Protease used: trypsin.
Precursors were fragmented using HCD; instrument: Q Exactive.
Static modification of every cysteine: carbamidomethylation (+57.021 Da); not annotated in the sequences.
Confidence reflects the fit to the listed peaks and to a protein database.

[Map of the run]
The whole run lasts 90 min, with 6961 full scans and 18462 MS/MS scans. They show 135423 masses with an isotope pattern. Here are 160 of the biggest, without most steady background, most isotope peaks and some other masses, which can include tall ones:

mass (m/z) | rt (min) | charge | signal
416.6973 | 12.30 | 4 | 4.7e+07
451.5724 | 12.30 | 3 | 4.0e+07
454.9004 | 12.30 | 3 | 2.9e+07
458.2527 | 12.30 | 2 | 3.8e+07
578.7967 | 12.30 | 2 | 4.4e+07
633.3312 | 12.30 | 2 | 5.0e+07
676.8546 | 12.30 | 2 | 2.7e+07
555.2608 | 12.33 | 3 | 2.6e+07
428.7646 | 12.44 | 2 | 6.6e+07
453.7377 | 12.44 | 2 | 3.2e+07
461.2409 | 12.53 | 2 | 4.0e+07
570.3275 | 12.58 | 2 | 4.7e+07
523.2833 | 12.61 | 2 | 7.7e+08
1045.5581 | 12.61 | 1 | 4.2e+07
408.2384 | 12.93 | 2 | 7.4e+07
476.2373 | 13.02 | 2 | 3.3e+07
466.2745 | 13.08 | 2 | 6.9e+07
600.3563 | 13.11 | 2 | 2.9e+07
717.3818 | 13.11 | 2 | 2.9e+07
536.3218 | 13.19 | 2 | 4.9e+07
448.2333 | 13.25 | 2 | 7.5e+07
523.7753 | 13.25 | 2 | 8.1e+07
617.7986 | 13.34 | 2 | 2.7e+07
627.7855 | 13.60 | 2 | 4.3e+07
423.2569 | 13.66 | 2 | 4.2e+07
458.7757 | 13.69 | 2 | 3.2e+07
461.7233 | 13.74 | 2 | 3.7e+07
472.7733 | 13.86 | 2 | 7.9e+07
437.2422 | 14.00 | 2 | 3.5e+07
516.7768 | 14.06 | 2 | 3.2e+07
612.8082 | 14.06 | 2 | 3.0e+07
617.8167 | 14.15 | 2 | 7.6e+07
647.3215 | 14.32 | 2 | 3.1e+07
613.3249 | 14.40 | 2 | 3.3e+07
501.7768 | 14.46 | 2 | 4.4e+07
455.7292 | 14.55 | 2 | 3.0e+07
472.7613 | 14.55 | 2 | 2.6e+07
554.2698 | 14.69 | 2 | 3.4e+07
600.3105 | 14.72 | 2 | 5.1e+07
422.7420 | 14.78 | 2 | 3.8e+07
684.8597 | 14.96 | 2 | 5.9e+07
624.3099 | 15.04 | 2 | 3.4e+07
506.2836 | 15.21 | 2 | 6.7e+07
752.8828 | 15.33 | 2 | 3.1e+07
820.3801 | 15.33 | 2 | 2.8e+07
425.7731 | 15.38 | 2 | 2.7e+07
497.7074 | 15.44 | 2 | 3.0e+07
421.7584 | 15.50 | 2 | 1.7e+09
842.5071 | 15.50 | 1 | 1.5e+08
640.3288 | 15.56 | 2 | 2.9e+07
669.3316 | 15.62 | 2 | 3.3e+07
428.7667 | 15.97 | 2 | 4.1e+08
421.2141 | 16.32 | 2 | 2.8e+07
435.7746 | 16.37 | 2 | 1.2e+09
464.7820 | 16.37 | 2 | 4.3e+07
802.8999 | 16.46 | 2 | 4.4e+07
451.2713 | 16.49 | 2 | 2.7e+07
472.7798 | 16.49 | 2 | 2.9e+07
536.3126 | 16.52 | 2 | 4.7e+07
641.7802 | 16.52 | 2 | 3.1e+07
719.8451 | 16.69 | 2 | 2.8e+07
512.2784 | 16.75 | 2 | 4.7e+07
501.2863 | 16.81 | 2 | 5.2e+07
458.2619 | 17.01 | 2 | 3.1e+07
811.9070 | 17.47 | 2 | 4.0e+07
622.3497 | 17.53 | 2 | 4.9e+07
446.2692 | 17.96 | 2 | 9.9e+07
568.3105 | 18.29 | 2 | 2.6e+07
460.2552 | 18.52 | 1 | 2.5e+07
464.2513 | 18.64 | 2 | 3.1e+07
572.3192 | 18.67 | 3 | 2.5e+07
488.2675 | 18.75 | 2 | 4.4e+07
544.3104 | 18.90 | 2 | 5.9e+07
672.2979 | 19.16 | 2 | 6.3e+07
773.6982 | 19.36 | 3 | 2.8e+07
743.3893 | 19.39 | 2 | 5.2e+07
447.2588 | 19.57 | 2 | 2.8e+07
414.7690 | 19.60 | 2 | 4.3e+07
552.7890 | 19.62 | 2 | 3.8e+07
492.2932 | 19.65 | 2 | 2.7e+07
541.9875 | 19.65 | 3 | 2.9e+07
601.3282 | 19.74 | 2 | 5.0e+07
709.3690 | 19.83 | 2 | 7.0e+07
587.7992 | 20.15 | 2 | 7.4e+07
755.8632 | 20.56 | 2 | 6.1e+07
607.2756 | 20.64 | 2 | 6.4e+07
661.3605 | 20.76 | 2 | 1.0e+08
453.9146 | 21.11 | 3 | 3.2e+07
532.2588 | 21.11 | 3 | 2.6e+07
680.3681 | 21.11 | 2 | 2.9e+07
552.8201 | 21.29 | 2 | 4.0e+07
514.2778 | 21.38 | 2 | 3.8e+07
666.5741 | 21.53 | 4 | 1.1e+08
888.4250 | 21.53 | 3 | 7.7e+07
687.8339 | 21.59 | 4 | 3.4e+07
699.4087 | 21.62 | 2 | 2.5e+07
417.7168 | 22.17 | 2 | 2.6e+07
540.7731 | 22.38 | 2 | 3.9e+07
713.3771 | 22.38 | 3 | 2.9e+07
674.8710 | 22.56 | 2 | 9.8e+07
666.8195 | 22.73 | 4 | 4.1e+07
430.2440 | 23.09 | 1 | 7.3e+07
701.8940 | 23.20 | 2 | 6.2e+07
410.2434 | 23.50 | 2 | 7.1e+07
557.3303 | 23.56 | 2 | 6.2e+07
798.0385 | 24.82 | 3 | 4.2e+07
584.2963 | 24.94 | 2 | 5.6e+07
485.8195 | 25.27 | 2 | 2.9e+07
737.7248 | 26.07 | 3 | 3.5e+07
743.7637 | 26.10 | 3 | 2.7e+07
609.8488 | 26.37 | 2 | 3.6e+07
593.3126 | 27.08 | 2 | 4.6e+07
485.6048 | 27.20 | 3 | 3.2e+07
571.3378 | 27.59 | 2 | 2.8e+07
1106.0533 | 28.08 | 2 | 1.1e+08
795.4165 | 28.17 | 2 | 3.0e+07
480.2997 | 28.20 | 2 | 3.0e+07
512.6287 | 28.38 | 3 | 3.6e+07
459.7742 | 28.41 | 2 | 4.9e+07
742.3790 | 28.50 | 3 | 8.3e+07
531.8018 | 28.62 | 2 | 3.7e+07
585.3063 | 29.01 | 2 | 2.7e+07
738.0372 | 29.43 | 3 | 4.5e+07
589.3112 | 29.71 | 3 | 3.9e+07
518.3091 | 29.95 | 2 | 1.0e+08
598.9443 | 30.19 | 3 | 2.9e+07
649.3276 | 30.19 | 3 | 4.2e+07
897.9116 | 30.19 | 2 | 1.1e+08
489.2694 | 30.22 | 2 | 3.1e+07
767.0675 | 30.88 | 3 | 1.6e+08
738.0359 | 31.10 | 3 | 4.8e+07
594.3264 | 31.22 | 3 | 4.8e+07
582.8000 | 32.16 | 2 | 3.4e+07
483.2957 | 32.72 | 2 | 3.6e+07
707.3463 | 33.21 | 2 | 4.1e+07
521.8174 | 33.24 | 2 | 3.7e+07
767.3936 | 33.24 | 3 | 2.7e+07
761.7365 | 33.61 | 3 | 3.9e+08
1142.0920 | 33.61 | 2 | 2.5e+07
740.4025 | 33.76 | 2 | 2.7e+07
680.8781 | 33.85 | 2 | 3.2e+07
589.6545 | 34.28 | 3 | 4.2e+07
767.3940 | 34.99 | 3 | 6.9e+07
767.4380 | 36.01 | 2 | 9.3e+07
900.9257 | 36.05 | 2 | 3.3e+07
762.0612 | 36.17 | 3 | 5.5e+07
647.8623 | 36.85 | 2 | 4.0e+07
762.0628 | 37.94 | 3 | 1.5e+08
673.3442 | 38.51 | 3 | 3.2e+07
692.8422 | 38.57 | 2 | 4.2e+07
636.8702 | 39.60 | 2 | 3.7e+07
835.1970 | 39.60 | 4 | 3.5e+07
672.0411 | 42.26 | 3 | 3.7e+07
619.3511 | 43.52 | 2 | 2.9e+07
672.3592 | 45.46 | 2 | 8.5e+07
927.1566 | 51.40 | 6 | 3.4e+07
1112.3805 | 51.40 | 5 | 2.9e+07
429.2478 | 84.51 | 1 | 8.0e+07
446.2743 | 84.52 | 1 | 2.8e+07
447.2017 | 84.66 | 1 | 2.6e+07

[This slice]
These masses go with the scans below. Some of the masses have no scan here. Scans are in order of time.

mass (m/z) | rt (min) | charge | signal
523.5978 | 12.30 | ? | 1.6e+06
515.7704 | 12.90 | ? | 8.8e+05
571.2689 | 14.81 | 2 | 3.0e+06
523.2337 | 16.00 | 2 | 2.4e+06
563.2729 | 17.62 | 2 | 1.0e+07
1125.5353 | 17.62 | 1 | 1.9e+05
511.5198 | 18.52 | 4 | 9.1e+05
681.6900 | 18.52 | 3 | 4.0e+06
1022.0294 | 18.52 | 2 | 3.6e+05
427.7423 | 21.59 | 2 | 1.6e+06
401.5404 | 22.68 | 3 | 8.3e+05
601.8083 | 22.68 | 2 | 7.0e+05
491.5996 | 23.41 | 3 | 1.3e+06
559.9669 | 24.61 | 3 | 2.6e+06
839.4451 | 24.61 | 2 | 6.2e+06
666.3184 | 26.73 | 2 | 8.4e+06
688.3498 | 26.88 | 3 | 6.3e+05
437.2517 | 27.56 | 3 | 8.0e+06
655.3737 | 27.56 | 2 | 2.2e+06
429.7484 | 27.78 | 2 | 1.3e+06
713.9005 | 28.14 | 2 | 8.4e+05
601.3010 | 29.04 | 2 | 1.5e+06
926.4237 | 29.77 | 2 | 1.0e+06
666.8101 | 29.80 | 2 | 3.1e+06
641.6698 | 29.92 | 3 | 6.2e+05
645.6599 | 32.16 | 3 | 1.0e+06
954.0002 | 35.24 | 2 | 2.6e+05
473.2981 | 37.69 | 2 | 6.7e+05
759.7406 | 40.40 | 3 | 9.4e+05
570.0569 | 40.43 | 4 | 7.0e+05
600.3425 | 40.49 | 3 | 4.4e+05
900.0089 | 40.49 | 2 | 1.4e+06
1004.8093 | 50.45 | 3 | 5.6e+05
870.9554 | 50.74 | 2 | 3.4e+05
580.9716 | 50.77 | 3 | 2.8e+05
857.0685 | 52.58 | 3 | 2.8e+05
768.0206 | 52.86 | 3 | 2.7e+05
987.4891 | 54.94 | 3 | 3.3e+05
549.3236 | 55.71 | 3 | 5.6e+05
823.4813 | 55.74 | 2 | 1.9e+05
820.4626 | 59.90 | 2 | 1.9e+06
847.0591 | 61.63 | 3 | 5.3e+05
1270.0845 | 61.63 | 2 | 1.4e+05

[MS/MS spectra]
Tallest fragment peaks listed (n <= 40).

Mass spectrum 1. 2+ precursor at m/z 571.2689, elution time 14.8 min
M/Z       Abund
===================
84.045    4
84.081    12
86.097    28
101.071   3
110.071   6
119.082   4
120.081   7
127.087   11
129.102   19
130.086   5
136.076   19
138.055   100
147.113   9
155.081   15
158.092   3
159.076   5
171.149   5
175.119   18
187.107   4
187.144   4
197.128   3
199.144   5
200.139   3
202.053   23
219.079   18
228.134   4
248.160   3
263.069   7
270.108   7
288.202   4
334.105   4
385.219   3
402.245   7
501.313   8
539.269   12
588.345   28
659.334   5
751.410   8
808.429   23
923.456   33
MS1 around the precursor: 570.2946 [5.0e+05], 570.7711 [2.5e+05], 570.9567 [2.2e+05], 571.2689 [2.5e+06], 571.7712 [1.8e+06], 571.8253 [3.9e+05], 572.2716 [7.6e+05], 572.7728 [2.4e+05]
Ion assignments: y1 175.119, y2 288.202, y3 402.245, y4 501.313, y5 588.345, y6 751.410, y7 808.429, y8 923.456, b2 219.079, b3 334.105, y1-NH3 158.092, y3-NH3 385.219, b2-CH4SO 155.081, b3-CH4SO 270.108, prec-CH4SO^2 539.269, int SV 187.107, int NI-CO 200.139, int NI 228.134, int M[Oxidation]D 263.069, immonium L/I 86.097, immonium Y 136.076
Likeliest peptide: AM[Oxidation]DGYSVNIR (almost certain)

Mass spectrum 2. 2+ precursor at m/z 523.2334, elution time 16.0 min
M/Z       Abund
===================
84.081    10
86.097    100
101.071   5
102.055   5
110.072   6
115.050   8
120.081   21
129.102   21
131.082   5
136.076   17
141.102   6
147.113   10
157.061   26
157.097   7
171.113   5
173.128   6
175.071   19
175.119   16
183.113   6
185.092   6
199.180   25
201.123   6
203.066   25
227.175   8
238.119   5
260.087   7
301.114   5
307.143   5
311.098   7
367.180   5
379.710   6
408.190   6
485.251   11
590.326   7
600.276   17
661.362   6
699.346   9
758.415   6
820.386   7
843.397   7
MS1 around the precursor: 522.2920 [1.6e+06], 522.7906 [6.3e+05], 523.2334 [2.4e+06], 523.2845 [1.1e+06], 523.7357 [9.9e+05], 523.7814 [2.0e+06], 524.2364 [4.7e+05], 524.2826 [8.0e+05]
Ion assignments: y1 175.119, y3 485.251, y4 600.276, y5 699.346, y7 843.397, b2 203.066, b3 260.087, a2 175.071, immonium F 120.081, immonium Y 136.076
Likeliest peptide: SDGSVDFYR (almost certain)

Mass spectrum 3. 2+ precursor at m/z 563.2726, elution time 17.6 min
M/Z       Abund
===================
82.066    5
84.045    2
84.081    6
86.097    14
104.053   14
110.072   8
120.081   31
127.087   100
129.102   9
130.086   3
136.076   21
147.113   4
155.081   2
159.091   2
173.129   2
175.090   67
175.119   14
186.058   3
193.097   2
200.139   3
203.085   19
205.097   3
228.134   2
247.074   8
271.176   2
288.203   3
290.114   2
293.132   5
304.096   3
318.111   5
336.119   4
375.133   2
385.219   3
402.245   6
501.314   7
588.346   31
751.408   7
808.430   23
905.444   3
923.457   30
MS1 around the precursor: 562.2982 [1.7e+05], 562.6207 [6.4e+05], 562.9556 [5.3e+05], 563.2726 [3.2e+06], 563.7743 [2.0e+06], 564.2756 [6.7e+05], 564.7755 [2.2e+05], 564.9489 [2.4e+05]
Relative to scan 1, this peptide measures about 15.99 Da lighter. Recurring here: that scan's y1, y2, y3, y4, y5, y6, y7 and y8. Moved by the same mass: scan 1's b2 to 203.085, b3 to 318.111.
Ion assignments: y1 175.119, y2 288.203, y3 402.245, y4 501.314, y5 588.346, y6 751.408, y7 808.430, y8 923.457, b2 203.085, b3 318.111, b4 375.133, y2-NH3 271.176, y3-NH3 385.219, y8-H2O 905.444, a2 175.090, a3 290.114, int NI-CO 200.139, int NI 228.134, int MD 247.074, int MDG 304.096, int DGY 336.119, immonium L/I 86.097, immonium M 104.053, immonium Y 136.076
Likeliest peptide: AMDGYSVNIR (almost certain)

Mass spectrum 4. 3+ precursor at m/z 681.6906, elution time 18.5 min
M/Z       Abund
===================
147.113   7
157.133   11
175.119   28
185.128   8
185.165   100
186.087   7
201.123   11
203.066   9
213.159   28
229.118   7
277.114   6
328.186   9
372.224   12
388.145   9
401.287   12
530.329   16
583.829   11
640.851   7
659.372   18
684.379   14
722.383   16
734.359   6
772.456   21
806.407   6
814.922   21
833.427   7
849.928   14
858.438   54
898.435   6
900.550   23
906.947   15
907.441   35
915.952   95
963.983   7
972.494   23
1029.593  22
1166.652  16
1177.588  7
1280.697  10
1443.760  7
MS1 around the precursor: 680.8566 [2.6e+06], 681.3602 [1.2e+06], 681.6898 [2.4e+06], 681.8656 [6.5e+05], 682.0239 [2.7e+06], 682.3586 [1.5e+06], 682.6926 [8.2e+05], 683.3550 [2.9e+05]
Ion assignments: y1 175.119, y3 401.287, y4 530.329, y5 659.372, y6 772.456, y7 900.550, y8 1029.593, y9 1166.652, y9^2 583.829, y10 1280.697, y10^2 640.851, y11 1443.760, y11^2 722.383, y13^2 814.922, y14^2 858.438, y15^2 915.952, y16^2 972.494, b2 213.159, b3 328.186, y13-NH3^2 806.407, y14-NH3^2 849.928, y15-H2O^2 906.947, y15-NH3^2 907.441, y16-NH3^2 963.983, a2 185.165, int GQ 186.087, int LD-CO 201.123, int DS 203.066, int LD 229.118, int DSGQ 388.145
Likeliest peptide: VLDSGQYNHEKLEEIIR (almost certain)

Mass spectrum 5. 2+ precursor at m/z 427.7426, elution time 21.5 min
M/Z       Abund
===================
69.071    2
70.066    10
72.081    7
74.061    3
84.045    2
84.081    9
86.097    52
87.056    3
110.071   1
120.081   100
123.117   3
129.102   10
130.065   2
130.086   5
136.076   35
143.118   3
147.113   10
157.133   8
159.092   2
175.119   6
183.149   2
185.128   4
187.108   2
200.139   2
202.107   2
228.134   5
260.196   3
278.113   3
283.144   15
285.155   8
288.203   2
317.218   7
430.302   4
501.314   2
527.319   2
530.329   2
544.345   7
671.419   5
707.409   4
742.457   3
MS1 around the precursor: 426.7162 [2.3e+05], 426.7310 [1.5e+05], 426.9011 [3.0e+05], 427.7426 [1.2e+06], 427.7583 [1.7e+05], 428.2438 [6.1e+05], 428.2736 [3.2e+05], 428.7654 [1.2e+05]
Ion assignments: y1 147.113, y2 260.196, y3 317.218, y4 430.302, y5 544.345, y6 707.409, y1-H2O 129.102, y1-NH3 130.086, y5-NH3 527.319, a2 283.144, int NL-CO 200.139, int NL 228.134, int YN 278.113, int NLG 285.155, immonium K-NH3 84.081, immonium L/I 86.097, immonium N 87.056, immonium F 120.081, immonium Y 136.076
Likeliest peptide: FYNLGLK (about even) or FYNIGLK (about even)
The I/L forms fit the peaks equally well.

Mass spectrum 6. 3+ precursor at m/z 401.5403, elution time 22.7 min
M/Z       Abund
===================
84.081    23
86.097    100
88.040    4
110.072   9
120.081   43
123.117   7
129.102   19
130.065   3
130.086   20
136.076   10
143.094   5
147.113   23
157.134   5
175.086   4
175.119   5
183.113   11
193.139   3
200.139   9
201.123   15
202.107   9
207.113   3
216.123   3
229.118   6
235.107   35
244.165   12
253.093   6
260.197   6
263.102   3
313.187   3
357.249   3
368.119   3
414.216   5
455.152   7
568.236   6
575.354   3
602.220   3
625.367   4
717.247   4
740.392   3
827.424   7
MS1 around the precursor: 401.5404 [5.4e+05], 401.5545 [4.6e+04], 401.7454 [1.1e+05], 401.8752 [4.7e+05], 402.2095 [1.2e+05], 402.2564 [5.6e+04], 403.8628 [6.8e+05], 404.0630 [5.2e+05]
Ion assignments: y1 147.113, y2 260.197, y5 625.367, y5^2 313.187, y6 740.392, y7 827.424, y7^2 414.216, b2 229.118, y1-H2O 129.102, y1-NH3 130.086, a2 201.123, int FS-CO 207.113, int FS 235.107, int DH 253.093, int DF 263.102, int DHD 368.119, int SDHD 455.152, immonium K-NH3 84.081, immonium L/I 86.097, immonium D 88.040, immonium H 110.072, immonium F 120.081
Likeliest peptide: LDFSDHDLLK (almost certain)

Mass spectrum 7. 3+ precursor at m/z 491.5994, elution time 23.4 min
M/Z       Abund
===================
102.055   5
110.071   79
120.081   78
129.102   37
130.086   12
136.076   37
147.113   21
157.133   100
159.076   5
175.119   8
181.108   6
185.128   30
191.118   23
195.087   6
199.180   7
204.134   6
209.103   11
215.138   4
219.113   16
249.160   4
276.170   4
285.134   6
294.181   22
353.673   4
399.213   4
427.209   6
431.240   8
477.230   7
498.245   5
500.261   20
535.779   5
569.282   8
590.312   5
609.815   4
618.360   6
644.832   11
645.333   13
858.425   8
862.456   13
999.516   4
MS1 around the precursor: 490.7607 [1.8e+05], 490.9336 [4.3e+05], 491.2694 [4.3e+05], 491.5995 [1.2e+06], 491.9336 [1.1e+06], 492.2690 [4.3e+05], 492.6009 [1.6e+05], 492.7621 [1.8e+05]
Ion assignments: y1 147.113, y2 294.181, y3 431.240, y7 862.456, y8 999.516, y8^2 500.261, y9^2 535.779, y11^2 644.832, b2 185.128, b11^2 590.312, y1-H2O 129.102, y1-NH3 130.086, y2-H2O 276.170, a2 157.133, int AH-CO 181.108, int AF-CO 191.118, int HG 195.087, int AH 209.103, int AF 219.113, int HF 285.134, int AFAH 427.209, immonium H 110.071, immonium F 120.081, y11^2 M+1 645.333
Likeliest peptide: ALAFAHGFNIHFK (almost certain)

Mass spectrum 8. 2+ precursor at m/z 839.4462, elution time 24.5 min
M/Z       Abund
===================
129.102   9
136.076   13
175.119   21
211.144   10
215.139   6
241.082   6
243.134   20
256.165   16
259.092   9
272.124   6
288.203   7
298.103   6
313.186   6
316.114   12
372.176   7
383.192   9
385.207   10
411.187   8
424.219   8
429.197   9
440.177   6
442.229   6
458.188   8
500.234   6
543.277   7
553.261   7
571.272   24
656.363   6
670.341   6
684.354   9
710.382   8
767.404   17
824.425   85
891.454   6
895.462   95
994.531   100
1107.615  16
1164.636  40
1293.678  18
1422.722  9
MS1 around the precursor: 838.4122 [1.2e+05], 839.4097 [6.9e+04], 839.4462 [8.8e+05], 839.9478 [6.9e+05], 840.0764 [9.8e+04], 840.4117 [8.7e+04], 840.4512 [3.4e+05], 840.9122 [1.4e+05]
Ion assignments: y1 175.119, y2 288.203, y6 710.382, y7 767.404, y8 824.425, y9 895.462, y10 994.531, y11 1107.615, y12 1164.636, y13 1293.678, y14 1422.722, b3 256.165, b4 385.207, b6 571.272, b7 684.354, b6-H2O 553.261, a6 543.277, a7 656.363, int IE-CO 215.139, int EE-H2O 241.082, int IE 243.134, int EE 259.092, int EEG-H2O 298.103, int EEG 316.114, int IEE 372.176, int IEEG 429.197, immonium Y 136.076
Likeliest peptide: AAIEEGIVAGGGTTYIR (almost certain)

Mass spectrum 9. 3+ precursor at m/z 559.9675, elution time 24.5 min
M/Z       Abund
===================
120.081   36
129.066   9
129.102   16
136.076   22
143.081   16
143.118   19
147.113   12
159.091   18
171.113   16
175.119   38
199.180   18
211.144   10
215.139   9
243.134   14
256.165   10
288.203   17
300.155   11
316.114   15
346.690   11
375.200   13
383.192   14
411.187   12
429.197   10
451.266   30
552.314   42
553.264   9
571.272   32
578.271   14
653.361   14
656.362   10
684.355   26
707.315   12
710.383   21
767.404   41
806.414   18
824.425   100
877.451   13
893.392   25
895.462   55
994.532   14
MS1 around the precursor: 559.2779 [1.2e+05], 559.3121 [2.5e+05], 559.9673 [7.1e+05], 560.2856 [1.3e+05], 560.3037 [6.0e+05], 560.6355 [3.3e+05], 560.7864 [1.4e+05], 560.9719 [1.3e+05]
Same neutral mass as scan 8, at another charge and at about the same time. The peaks in common include that scan's b7, y1, y2, y6, y7, y8, y9 and y10.
Ion assignments: y1 175.119, y2 288.203, y3 451.266, y4 552.314, y5 653.361, y6 710.383, y7 767.404, y8 824.425, y9 895.462, y10 994.532, b2 143.081, b3 256.165, b6 571.272, b7 684.355, y6-H2O^2 346.690, y7-H2O^2 375.200, y8-H2O 806.414, y9-H2O 877.451, b6-H2O 553.264, a7 656.362, int AG 129.066, int GI-CO 143.118, int GI 171.113, int IE-CO 215.139, int IE 243.134, int EGI 300.155, int EEG 316.114, int IEEG 429.197, immonium Y 136.076
Likeliest peptide: AAIEEGIVAGGGTTYIR (almost certain)

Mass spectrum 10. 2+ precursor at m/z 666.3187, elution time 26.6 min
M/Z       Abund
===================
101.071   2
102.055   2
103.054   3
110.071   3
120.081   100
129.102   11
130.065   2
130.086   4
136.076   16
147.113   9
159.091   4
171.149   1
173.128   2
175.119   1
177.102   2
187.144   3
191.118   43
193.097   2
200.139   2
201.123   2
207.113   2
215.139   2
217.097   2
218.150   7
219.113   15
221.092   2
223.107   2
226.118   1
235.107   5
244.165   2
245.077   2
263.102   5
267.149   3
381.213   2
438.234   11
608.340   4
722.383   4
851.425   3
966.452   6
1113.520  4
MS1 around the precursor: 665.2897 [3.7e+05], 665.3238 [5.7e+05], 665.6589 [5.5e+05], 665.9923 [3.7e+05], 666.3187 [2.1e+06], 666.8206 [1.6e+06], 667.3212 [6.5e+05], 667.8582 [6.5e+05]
Ion assignments: y1 147.113, y2 218.150, y3 381.213, y4 438.234, y6 608.340, y7 722.383, y8 851.425, y9 966.452, y10 1113.520, b2 219.113, y1-H2O 129.102, y1-NH3 130.086, y2-H2O 200.139, y2-NH3 201.123, a2 191.118, int GY-CO 193.097, int YA-CO 207.113, int GY 221.092, int YA 235.107, int DE 245.077, int FD 263.102, immonium E 102.055, immonium F 120.081, immonium Y 136.076
Likeliest peptide: AFFDENGIGYAK (almost certain)

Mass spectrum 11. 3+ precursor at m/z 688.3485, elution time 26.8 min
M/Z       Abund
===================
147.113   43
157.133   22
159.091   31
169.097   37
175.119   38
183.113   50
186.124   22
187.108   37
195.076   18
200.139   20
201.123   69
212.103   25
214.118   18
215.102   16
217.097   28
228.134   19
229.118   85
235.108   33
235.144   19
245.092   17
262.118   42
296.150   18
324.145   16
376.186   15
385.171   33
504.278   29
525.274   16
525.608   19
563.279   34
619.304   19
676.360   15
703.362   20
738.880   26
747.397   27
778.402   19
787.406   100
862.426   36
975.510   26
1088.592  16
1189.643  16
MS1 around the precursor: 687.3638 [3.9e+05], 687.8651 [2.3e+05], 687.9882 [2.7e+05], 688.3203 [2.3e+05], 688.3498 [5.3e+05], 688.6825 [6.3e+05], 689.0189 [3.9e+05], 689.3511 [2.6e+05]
Ion assignments: y1 147.113, y5 504.278, y6 619.304, y7 747.397, y8 862.426, y9 975.510, y10 1088.592, y11 1189.643, y13^2 703.362, y14^2 738.880, y15^2 787.406, b2 229.118, b3 376.186, y15-H2O^2 778.402, a2 201.123, int PA 169.097, int SV 187.108, int NP 212.103, int FN 262.118, int PATD 385.171
Likeliest peptide: LDFNPATDTLLDKDGNSVK (almost certain)

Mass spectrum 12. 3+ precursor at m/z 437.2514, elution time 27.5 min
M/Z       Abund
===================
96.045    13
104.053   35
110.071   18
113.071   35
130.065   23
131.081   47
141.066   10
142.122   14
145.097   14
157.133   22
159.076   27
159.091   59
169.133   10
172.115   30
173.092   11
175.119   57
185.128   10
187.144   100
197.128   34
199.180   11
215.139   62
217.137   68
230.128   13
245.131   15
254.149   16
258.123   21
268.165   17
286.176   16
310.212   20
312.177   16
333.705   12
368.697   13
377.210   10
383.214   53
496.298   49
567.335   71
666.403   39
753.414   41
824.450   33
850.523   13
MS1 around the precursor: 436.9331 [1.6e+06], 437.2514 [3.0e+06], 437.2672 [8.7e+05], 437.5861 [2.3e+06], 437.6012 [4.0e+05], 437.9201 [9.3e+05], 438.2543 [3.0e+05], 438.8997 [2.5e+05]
Ion assignments: y1 175.119, y2 312.177, y3 383.214, y4 496.298, y5 567.335, y6 753.414, y6^2 377.210, y7 824.450, b2 159.076, y6-NH3^2 368.697, b2-H2O 141.066, b3-H2O 254.149, a2 131.081, int LA-CO 157.133, int LA 185.128, int TL-CO 187.144, int TL-H2O 197.128, int TL 215.139, int AW-CO 230.128, int AW 258.123, int TLA-H2O 268.165, int TLA 286.176, immonium H 110.071, immonium W 159.091
Likeliest peptide: GTLTLAWAIAHR (almost certain)

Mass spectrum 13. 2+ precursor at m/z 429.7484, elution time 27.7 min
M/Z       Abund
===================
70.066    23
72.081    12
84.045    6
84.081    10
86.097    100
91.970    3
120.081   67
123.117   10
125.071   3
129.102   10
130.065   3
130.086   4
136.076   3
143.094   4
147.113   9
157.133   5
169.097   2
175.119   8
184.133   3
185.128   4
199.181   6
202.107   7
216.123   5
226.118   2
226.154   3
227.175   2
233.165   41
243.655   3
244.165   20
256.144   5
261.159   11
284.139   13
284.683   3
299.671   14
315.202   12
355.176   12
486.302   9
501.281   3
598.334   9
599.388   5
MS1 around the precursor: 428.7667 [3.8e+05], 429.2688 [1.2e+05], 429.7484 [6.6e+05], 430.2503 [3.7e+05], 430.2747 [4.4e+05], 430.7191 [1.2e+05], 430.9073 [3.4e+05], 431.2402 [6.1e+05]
Ion assignments: y1 147.113, y2 244.165, y3 315.202, y4 501.281, y5 598.334, y5^2 299.671, b2 261.159, y1-H2O 129.102, y1-NH3 130.086, y2-H2O 226.154, a2 233.165, int AP 169.097, int PW-CO 256.144, int PW 284.139, int PWA 355.176, immonium P 70.066, immonium K-NH3 84.081, immonium L/I 86.097, immonium F 120.081
Likeliest peptide: LFPWAPK (highly likely)

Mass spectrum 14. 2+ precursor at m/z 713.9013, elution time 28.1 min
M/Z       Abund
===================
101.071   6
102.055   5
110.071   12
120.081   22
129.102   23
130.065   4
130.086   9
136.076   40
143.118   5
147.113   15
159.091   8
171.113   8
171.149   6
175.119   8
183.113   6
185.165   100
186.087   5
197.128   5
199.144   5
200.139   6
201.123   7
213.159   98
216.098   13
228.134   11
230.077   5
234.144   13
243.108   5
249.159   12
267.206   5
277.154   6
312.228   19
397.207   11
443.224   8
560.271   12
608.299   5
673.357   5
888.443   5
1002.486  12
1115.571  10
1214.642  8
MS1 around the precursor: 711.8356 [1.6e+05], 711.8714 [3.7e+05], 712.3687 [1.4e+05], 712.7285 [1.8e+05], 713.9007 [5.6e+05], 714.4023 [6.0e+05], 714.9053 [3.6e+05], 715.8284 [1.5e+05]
Ion assignments: y1 147.113, y2 234.144, y3 397.207, y4 560.271, y5 673.357, y7 888.443, y8 1002.486, y9 1115.571, y10 1214.642, b2 213.159, b3 312.228, y1-H2O 129.102, y1-NH3 130.086, a2 185.165, int VV-CO 171.149, int VV 199.144, int LN-CO 200.139, int NT 216.098, int LN 228.134, int LY-CO 249.159, int LY 277.154, int LNTN 443.224, immonium Y 136.076
Likeliest peptide: IVVLNTNLYYSK (almost certain)

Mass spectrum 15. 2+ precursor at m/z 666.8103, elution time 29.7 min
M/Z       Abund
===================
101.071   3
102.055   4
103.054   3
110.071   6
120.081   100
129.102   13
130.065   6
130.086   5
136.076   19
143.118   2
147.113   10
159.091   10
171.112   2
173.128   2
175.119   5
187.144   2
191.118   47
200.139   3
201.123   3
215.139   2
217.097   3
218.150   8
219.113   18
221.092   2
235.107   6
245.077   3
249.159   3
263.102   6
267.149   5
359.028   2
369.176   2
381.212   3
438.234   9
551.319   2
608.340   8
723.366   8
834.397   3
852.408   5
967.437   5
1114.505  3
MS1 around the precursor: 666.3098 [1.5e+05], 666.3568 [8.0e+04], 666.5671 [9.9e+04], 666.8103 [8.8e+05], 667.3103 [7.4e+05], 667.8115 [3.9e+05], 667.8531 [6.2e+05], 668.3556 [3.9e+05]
Compared with scan 10, the neutral mass is about 0.98 Da heavier. The peaks in common include that scan's b2, y1, y2, y3, y4 and y6. Moved by the same mass: that scan's y7 to 723.366, y8 to 852.408, y9 to 967.437, y10 to 1114.505.
Ion assignments: y1 147.113, y2 218.150, y3 381.212, y4 438.234, y5 551.319, y6 608.340, y7 723.366, y8 852.408, y9 967.437, y10 1114.505, b2 219.113, y1-H2O 129.102, y1-NH3 130.086, y2-H2O 200.139, y2-NH3 201.123, y8-H2O 834.397, a2 191.118, int GI-CO 143.118, int GI 171.112, int GY 221.092, int YA 235.107, int DE 245.077, int FD 263.102, immonium E 102.055, immonium F 120.081, immonium Y 136.076
Likeliest peptide: AFFDEN[Deamidated]GIGYAK (almost certain)

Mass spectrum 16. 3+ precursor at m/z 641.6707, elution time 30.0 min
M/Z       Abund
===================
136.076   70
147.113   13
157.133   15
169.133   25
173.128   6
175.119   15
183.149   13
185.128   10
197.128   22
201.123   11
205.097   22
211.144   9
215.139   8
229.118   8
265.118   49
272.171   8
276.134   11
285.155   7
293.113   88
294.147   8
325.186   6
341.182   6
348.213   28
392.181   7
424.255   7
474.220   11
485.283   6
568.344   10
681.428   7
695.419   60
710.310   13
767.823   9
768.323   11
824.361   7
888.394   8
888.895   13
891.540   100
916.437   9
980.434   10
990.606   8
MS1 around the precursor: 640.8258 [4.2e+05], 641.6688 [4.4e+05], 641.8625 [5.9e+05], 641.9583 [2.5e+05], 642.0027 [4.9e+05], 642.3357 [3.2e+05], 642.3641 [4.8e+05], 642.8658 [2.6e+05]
Ion assignments: y1 147.113, y2 294.147, y9 980.434, b2 185.128, b7 568.344, b8 681.428, y9-CH4SO 916.437, a2 157.133, immonium Y 136.076
Likeliest peptide: LAGGVAVLYVGANSEVEM[Oxidation]K (highly likely)

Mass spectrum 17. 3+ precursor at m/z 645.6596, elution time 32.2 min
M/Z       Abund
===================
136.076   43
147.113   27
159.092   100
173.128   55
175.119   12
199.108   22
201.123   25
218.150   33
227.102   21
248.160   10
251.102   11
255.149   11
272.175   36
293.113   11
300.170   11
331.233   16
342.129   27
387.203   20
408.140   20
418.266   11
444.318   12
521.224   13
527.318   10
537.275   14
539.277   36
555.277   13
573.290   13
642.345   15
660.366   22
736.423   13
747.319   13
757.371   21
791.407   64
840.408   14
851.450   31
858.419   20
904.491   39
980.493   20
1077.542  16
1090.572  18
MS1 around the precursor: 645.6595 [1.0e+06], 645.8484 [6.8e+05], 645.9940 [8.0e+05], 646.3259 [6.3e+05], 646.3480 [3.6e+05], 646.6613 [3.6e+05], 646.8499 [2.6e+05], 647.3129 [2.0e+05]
Ion assignments: y1 147.113, y2 218.150, y3 331.233, y4 444.318, y6 736.423, y7 851.450, y8 980.493, y9 1077.542, y9^2 539.277, b5 527.318, b6 642.345, b7 757.371, b8 858.419, y2-NH3 201.123, b4-NH3^2 199.108, b8-H2O 840.408, int PED 342.129, int EDY 408.140, int DYEL 521.224, int PEDYEL 747.319, immonium Y 136.076
Likeliest peptide: DGIKLDDTPEDYELIAK (almost certain)

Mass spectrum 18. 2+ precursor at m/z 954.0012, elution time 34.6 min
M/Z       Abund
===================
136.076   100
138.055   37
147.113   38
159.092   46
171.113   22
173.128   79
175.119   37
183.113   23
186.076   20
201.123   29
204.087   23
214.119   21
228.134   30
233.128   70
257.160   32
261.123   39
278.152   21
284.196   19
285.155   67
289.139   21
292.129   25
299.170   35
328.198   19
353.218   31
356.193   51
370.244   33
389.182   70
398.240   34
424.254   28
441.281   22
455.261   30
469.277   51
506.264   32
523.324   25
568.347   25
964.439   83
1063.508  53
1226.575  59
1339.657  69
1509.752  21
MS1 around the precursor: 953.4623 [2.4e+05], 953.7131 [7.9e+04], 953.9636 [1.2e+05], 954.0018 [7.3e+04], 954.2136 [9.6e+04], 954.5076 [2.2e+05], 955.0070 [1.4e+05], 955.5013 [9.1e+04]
Relative to scan 16, this peptide measures about 16.00 Da lighter. The peaks in common include scan 16's b7 and y1. Shifted by that mass: that scan's y2 to 278.152, y9 to 964.439.
Ion assignments: y1 147.113, y2 278.152, y4 506.264, y9 964.439, y10 1063.508, y11 1226.575, y12 1339.657, y14 1509.752, b4 299.170, b5 398.240, b6 469.277, b7 568.347, y2-NH3 261.123, y3-H2O 389.182, a5 370.244, a6 441.281, int VA 171.113, int GGV 214.119, int GVA 228.134, int AVL 284.196, int AGGV 285.155, immonium Y 136.076
Likeliest peptide: LAGGVAVLYVGANSEVEMK (almost certain)

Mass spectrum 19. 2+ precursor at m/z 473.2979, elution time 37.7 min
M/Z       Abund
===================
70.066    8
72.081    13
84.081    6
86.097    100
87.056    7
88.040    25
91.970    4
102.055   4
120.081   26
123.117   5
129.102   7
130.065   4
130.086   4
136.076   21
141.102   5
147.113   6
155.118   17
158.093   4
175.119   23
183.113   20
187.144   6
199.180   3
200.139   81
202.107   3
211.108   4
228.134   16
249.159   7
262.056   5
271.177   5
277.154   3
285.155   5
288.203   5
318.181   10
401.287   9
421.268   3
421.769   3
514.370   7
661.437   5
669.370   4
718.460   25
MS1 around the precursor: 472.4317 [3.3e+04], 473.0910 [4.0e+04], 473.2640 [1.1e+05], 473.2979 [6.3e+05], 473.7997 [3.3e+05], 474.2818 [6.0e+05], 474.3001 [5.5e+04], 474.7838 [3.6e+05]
Ion assignments: y1 175.119, y2 288.203, y3 401.287, y4 514.370, y5 661.437, y6 718.460, b2 228.134, b3 285.155, y1-NH3 158.093, y2-NH3 271.177, b2-NH3 211.108, a1 87.056, a2 200.139, int LGF 318.181, immonium L/I 86.097, immonium F 120.081
Likeliest peptide: NLGFLIIR (about even) or NLGFLILR (about even)
The I/L forms fit the peaks equally well.

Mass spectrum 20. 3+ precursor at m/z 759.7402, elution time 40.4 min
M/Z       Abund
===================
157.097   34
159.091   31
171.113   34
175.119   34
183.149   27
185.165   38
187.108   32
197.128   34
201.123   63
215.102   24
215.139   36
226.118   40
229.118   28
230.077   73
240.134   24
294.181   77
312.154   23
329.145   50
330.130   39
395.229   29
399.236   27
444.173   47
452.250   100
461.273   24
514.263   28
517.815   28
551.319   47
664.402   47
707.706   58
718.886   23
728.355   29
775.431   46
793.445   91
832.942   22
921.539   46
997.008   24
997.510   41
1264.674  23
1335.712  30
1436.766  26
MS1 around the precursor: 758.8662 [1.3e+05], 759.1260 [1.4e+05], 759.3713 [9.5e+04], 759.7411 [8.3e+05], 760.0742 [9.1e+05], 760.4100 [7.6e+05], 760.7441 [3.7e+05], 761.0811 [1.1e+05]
Ion assignments: y2 294.181, y3 395.229, y4 452.250, y5 551.319, y6 664.402, y7 793.445, y8 921.539, y8^2 461.273, y9^2 517.815, y11 1264.674, y12 1335.712, y13 1436.766, y13^2 718.886, y14^2 775.431, y15^2 832.942, y18^2 997.008, y19^3 707.706, b2 157.097, b4 399.236, b5 514.263, b7 728.355, int DV-CO 187.108, int LT-H2O 197.128, int DL-CO 201.123, int DV 215.102, int LT 215.139, int DL 229.118, int ND 230.077, int NDV 329.145, int DVD 330.130, int NDVD 444.173, y18^2 M+1 997.510
Likeliest peptide: GVKNDVDLTADDLKELVGTFK (almost certain)

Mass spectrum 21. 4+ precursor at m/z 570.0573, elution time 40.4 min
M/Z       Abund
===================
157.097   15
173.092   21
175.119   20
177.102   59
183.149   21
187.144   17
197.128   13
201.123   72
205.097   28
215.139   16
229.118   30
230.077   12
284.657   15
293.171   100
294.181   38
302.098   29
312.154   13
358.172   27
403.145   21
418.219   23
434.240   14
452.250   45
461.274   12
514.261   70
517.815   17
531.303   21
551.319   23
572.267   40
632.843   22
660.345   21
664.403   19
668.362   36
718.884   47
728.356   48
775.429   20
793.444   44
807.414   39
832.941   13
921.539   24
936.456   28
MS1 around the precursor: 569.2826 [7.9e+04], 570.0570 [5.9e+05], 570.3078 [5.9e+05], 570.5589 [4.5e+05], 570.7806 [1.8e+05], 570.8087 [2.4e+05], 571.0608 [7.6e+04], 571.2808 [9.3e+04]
Same neutral mass as scan 20, in a different charge state and at about the same time. The peaks in common include that scan's y6, y7, y8, y8^2, y9^2, y13^2, y14^2 and y15^2.
Ion assignments: y2 294.181, y4 452.250, y5 551.319, y6 664.403, y7 793.444, y8 921.539, y8^2 461.274, y9^2 517.815, y11^2 632.843, y12^2 668.362, y13^2 718.884, y14^2 775.429, y15^2 832.941, b2 157.097, b5 514.261, b7 728.356, y4-H2O 434.240, int TA 173.092, int LT-CO 187.144, int LT-H2O 197.128, int DL-CO 201.123, int LT 215.139, int DL 229.118, int ND 230.077, int ADD 302.098, int KND 358.172, int TADD 403.145
Likeliest peptide: GVKNDVDLTADDLKELVGTFK (almost certain)

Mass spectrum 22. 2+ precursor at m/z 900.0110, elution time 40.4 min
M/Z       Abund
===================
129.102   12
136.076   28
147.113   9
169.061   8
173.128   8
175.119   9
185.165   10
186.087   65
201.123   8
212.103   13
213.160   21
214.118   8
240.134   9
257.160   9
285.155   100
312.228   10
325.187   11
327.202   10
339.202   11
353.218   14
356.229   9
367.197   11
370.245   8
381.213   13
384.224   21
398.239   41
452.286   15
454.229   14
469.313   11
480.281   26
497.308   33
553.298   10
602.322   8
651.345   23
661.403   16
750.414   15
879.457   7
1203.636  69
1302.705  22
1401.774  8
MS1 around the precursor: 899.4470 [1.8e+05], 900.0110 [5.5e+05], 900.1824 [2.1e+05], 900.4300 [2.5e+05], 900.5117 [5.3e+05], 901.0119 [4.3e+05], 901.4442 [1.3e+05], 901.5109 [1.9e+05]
Ion assignments: y1 147.113, y3 367.197, y4 480.281, y6 651.345, y7 750.414, y8 879.457, y11 1203.636, y11^2 602.322, y12 1302.705, y13 1401.774, b2 186.087, b3 285.155, b4 398.239, b5 497.308, y1-H2O 129.102, b2-NH3 169.061, b4-NH3 381.213, a3 257.160, a4 370.245, a5 469.313, int VL-CO 185.165, int PN 212.103, int VL 213.160, int NV 214.118, int VLV 312.228, int PNL 325.187, int NVL 327.202, int VGNI 384.224, int PNLE 454.229, int PNLEV 553.298, immonium Y 136.076
Likeliest peptide: ANVLVVPNLEVGNIGYK (almost certain)

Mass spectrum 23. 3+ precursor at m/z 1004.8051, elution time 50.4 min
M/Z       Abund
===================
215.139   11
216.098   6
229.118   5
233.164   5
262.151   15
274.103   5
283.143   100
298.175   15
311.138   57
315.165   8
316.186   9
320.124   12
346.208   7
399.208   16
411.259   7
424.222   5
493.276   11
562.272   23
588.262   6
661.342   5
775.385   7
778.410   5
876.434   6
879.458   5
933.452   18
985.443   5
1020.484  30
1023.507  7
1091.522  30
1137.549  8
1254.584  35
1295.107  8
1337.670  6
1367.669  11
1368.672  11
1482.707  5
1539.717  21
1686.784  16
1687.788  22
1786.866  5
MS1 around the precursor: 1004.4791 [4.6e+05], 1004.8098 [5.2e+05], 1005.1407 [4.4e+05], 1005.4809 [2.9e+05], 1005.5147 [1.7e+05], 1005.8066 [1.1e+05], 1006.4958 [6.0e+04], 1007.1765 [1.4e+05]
Ion assignments: y2 262.151, y3 399.208, y4 562.272, y5 661.342, y6 775.385, y7 876.434, y8 933.452, y9 1020.484, y10 1091.522, y11 1254.584, y12 1367.669, y13 1482.707, y14 1539.717, y15 1686.784, b2 311.138, b3 424.222, a2 283.143, int LT 215.139, int TN 216.098, int DL 229.118, int SAD 274.103, int TNV 315.165, int FGD 320.124, y12 M+1 1368.672, y15 M+1 1687.788
Likeliest peptide: YFLGGSSADLTN[Deamidated]VFGDIYASGTNVYHSR (more likely than not) or YFLGGSSADLTNVFGDIYASGTNVYHSR with an M+1 precursor (less likely)
The 1 Da shift has two readings: isotope or deamidation.

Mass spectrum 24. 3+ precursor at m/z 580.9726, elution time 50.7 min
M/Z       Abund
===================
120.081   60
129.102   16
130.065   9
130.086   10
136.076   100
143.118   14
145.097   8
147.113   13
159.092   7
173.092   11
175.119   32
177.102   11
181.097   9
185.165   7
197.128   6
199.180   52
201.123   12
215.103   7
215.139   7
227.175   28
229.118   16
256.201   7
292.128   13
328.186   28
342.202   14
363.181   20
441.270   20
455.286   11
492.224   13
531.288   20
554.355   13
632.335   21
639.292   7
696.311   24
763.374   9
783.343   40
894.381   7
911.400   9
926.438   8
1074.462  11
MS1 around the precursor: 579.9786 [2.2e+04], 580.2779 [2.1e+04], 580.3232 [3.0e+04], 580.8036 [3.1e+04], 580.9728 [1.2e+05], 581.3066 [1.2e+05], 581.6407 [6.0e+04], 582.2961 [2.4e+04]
Ion assignments: y1 175.119, y3 363.181, y4 492.224, y5 639.292, y6 696.311, y7 783.343, y8 911.400, y9 1074.462, b2 227.175, b4 441.270, b5 554.355, y8-NH3 894.381, a2 199.180, int DL-CO 201.123, int VD 215.103, int DL 229.118, int YQ 292.128, int IVD 328.186, int DLI 342.202, immonium F 120.081, immonium Y 136.076
Likeliest peptide: LIVDLIYQSGFEGMR (almost certain)

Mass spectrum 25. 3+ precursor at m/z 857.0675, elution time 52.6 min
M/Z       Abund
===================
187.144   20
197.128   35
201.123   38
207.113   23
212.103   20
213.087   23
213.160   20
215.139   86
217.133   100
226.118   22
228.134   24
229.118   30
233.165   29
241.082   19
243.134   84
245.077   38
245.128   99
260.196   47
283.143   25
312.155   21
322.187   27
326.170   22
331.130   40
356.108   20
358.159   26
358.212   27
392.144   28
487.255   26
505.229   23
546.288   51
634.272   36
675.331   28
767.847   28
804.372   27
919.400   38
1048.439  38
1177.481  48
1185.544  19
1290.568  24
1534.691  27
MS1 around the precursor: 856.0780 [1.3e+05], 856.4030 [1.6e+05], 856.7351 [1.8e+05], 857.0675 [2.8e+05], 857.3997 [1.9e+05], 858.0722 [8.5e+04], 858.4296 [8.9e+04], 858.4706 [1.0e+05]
Ion assignments: y2 260.196, y5 546.288, y6 675.331, y7 804.372, y8 919.400, y9 1048.439, y10 1177.481, y11 1290.568, y13 1534.691, y13^2 767.847, b2 243.134, b4 505.229, b5 634.272, a2 215.139, int VP 197.128, int LS 201.123, int PF-CO 217.133, int DI 229.118, int DE 245.077, int PF 245.128, int DEL 358.159, int PFI 358.212, int EFD 392.144, int PFIE 487.255
Likeliest peptide: IEFDELSTVPFIEEDEEGNDIK with an M+1 precursor (almost certain)

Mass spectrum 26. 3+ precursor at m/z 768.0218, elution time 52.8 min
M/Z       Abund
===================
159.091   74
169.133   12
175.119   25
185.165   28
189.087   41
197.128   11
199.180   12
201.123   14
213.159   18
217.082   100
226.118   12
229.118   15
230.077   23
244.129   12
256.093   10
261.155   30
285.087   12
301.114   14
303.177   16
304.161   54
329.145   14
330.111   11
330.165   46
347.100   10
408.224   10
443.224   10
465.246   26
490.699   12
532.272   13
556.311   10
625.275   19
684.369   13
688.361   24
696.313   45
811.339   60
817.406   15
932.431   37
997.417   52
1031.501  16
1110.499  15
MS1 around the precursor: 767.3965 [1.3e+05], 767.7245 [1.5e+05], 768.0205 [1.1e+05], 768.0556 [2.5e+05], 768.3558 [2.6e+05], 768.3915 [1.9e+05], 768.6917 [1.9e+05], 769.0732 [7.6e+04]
Ion assignments: y2 261.155, y3 408.224, y4 465.246, y5 625.275, y6 696.313, y7 811.339, y8 997.417, y9 1110.499, b2 217.082, b3 330.165, y2-NH3 244.129, y8-NH3^2 490.699, a2 189.087, int IV-CO 185.165, int IV 213.159, int ND 230.077, int NDA 301.114, int VND 329.145, int DAC 347.100, immonium W 159.091
Likeliest peptide: SEIVDTM[Oxidation]VNDALWDACGFNK with an M+1 precursor (about even) or SELVDTM[Oxidation]VNDALWDACGFNK with an M+1 precursor (about even)
The I/L forms fit the peaks equally well.

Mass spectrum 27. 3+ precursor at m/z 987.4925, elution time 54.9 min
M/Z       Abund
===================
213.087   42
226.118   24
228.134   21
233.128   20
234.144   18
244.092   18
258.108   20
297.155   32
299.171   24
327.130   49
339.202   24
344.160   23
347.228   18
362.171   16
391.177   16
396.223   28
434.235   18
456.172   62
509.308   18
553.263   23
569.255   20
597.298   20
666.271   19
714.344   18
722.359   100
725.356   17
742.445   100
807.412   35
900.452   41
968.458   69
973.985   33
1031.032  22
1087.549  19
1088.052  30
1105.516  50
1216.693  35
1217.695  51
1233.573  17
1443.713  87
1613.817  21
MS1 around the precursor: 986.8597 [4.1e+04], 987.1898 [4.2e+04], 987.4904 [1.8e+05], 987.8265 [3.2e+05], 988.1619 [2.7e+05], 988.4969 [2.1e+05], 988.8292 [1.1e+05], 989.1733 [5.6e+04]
Ion assignments: y4 434.235, y5 597.298, y6 725.356, y8 968.458, y9 1105.516, y9^2 553.263, y10 1233.573, y12 1443.713, y12^2 722.359, y14 1613.817, y14^2 807.412, y15^2 900.452, y16^2 973.985, y18^2 1087.549, int PD 213.087, int LN 228.134, int NE 244.092, int PDN 327.130, int PLQ 339.202, int FWG 391.177, int PDNE 456.172, int PDNEL 569.255, y18^2 M+1 1088.052
Likeliest peptide: FAPDNELNLFWGLPLQHGWQYTTGR (highly likely)

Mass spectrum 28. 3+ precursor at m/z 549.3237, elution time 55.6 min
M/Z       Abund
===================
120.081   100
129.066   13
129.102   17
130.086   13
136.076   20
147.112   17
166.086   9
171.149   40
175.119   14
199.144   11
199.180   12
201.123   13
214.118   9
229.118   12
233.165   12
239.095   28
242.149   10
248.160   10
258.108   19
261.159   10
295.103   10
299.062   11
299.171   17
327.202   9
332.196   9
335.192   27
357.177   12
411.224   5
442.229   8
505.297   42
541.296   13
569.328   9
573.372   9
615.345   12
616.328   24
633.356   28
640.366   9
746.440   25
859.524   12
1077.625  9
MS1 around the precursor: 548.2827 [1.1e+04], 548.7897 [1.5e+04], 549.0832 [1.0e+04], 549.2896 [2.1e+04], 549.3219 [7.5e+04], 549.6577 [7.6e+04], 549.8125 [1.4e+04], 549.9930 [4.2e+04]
Ion assignments: y1 147.112, y2 248.160, y3 335.192, y5 505.297, y6 633.356, y7 746.440, y8 859.524, y10 1077.625, b2 199.144, b4 327.202, b6 569.328, b7 640.366, y1-H2O 129.102, y1-NH3 130.086, y6-H2O 615.345, y6-NH3 616.328, a2 171.149, int GA 129.066, int LS 201.123, int FL-CO 233.165, int IQ 242.149, int GAE 258.108, int FL 261.159, int IQG 299.171, int IAF 332.196, int VGAE 357.177, immonium F 120.081
Likeliest peptide: VVGAEIAFLIQGLSTK (almost certain)

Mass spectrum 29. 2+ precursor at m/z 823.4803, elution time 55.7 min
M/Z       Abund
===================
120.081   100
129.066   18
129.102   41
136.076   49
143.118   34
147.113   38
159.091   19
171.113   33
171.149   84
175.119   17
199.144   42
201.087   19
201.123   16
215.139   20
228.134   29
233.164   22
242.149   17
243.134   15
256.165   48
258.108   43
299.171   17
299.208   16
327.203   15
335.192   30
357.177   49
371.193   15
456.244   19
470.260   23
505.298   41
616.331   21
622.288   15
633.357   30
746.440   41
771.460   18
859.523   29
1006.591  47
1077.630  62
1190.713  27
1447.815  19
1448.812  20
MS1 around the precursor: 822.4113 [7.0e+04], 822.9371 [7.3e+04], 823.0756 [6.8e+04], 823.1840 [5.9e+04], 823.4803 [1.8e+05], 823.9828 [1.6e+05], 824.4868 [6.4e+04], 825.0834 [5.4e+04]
The same neutral mass as scan 28, at another charge and at about the same time. Recurring here: scan 28's b4, y1, y3, y5, y6, y7, y8 and y10.
Ion assignments: y1 147.113, y3 335.192, y5 505.298, y6 633.357, y7 746.440, y8 859.523, y9 1006.591, y10 1077.630, y11 1190.713, y14 1447.815, b2 199.144, b3 256.165, b4 327.203, b5 456.244, y1-H2O 129.102, y6-NH3 616.331, a2 171.149, a4 299.208, int GA 129.066, int GL-CO 143.118, int GL 171.113, int AE 201.087, int LS 201.123, int EI-CO 215.139, int VGA 228.134, int IQ 242.149, int EI 243.134, int GAE 258.108, int IQG 299.171, int VGAE 357.177, int GAEI 371.193, immonium F 120.081, y14 M+1 1448.812
Likeliest peptide: VVGAEIAFLIQGLSTK (almost certain)

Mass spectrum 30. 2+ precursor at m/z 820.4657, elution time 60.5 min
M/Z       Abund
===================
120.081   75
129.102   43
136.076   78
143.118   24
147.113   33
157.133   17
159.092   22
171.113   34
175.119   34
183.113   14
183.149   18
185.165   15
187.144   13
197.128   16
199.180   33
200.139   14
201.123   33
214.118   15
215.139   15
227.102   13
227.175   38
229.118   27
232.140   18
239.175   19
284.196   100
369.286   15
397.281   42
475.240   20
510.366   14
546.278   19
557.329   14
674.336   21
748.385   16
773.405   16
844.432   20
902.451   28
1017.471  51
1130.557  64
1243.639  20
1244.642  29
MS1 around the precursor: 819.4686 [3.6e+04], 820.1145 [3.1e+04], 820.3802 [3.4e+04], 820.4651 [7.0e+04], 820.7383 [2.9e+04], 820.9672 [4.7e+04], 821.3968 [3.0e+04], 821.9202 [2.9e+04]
Ion assignments: -
Likeliest peptide: no reliable match

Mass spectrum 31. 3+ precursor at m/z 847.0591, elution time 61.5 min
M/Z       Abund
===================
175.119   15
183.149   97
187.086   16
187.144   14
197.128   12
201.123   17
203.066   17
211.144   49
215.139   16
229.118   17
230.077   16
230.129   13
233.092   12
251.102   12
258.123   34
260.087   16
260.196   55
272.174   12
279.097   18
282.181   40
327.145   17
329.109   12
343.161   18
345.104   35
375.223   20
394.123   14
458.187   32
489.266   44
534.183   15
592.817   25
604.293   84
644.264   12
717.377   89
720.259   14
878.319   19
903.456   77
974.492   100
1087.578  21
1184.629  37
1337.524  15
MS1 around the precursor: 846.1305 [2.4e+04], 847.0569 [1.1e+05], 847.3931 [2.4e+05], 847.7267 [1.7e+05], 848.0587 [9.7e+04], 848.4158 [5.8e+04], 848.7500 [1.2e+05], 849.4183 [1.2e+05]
Ion assignments: y2 260.196, y3 375.223, y4 489.266, y5 604.293, y6 717.377, y7 903.456, y8 974.492, y9 1087.578, y10 1184.629, y10^2 592.817, b2 279.097, b3 394.123, b5-H2O 534.183, b6-H2O 720.259, b13-H2O 1337.524, a2 251.102, int PI-CO 183.149, int TI-CO 187.144, int TI-H2O 197.128, int IS 201.123, int SD 203.066, int PI 211.144, int TI 215.139, int LD 229.118, int DN 230.077, int AW-CO 230.129, int AW 258.123, int SDG 260.087, int PIA 282.181, int LDN 343.161, int DND 345.104, int LDND 458.187
Likeliest peptide: YDDGTWGTISDGSPIAWLDNDLK (almost certain)

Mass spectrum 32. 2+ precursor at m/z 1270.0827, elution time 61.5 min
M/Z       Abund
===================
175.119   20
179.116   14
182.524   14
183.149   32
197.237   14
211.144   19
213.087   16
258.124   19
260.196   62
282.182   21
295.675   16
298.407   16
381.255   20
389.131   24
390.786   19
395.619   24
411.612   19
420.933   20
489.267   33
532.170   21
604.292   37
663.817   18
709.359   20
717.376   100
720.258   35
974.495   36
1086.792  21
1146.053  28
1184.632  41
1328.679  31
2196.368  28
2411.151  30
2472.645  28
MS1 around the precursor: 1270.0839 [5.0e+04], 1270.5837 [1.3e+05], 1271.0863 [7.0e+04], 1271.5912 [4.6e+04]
Same neutral mass as scan 31, in a different charge state and at about the same time. Recurring here: that scan's y2, y4, y5, y6, y8 and y10.
Ion assignments: y2 260.196, y4 489.267, y5 604.292, y6 717.376, y8 974.495, y10 1184.632, y12 1328.679, b6-H2O 720.258, int PI-CO 183.149, int PI 211.144, int AW 258.124, int PIA 282.182, int DDGT 389.131
Likeliest peptide: YDDGTWGTISDGSPIAWLDNDLK (highly likely)

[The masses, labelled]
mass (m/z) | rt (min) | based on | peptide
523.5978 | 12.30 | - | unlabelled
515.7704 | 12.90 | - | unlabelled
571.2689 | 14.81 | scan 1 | AM[Oxidation]DGYSVNIR
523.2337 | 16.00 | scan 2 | SDGSVDFYR
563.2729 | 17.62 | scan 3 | AMDGYSVNIR
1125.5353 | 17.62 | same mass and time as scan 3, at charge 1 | AMDGYSVNIR
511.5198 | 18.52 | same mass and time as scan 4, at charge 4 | VLDSGQYNHEKLEEIIR
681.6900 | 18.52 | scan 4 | VLDSGQYNHEKLEEIIR
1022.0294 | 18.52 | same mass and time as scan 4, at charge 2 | VLDSGQYNHEKLEEIIR
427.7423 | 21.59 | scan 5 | FYNLGLK (I or L uncertain)
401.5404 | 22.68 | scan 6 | LDFSDHDLLK
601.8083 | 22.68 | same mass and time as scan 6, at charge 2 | LDFSDHDLLK
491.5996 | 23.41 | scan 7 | ALAFAHGFNIHFK
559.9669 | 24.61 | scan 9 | AAIEEGIVAGGGTTYIR
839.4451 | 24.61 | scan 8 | AAIEEGIVAGGGTTYIR
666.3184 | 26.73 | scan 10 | AFFDENGIGYAK
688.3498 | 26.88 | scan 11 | LDFNPATDTLLDKDGNSVK
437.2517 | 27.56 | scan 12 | GTLTLAWAIAHR
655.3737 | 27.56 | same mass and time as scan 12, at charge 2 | GTLTLAWAIAHR
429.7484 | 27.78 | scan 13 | LFPWAPK
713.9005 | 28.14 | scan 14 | IVVLNTNLYYSK
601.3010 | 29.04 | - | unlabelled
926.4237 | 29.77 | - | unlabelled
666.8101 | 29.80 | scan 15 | AFFDEN[Deamidated]GIGYAK
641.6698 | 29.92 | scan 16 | LAGGVAVLYVGANSEVEM[Oxidation]K
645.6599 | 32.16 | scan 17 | DGIKLDDTPEDYELIAK
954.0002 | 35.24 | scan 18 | LAGGVAVLYVGANSEVEMK
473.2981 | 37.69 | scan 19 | NLGFLIIR (I or L uncertain)
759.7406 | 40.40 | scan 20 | GVKNDVDLTADDLKELVGTFK
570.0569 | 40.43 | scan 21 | GVKNDVDLTADDLKELVGTFK
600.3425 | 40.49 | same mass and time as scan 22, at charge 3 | ANVLVVPNLEVGNIGYK
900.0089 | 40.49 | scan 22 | ANVLVVPNLEVGNIGYK
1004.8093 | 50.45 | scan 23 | YFLGGSSADLTN[Deamidated]VFGDIYASGTNVYHSR (uncertain)
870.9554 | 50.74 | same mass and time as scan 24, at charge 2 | LIVDLIYQSGFEGMR
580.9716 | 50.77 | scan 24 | LIVDLIYQSGFEGMR
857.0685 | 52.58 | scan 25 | IEFDELSTVPFIEEDEEGNDIK with an M+1 precursor
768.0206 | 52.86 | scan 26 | SEIVDTM[Oxidation]VNDALWDACGFNK with an M+1 precursor (I or L uncertain)
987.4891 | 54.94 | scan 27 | FAPDNELNLFWGLPLQHGWQYTTGR
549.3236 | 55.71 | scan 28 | VVGAEIAFLIQGLSTK
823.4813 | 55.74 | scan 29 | VVGAEIAFLIQGLSTK
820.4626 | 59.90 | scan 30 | unlabelled
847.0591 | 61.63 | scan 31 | YDDGTWGTISDGSPIAWLDNDLK
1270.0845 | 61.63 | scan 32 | YDDGTWGTISDGSPIAWLDNDLK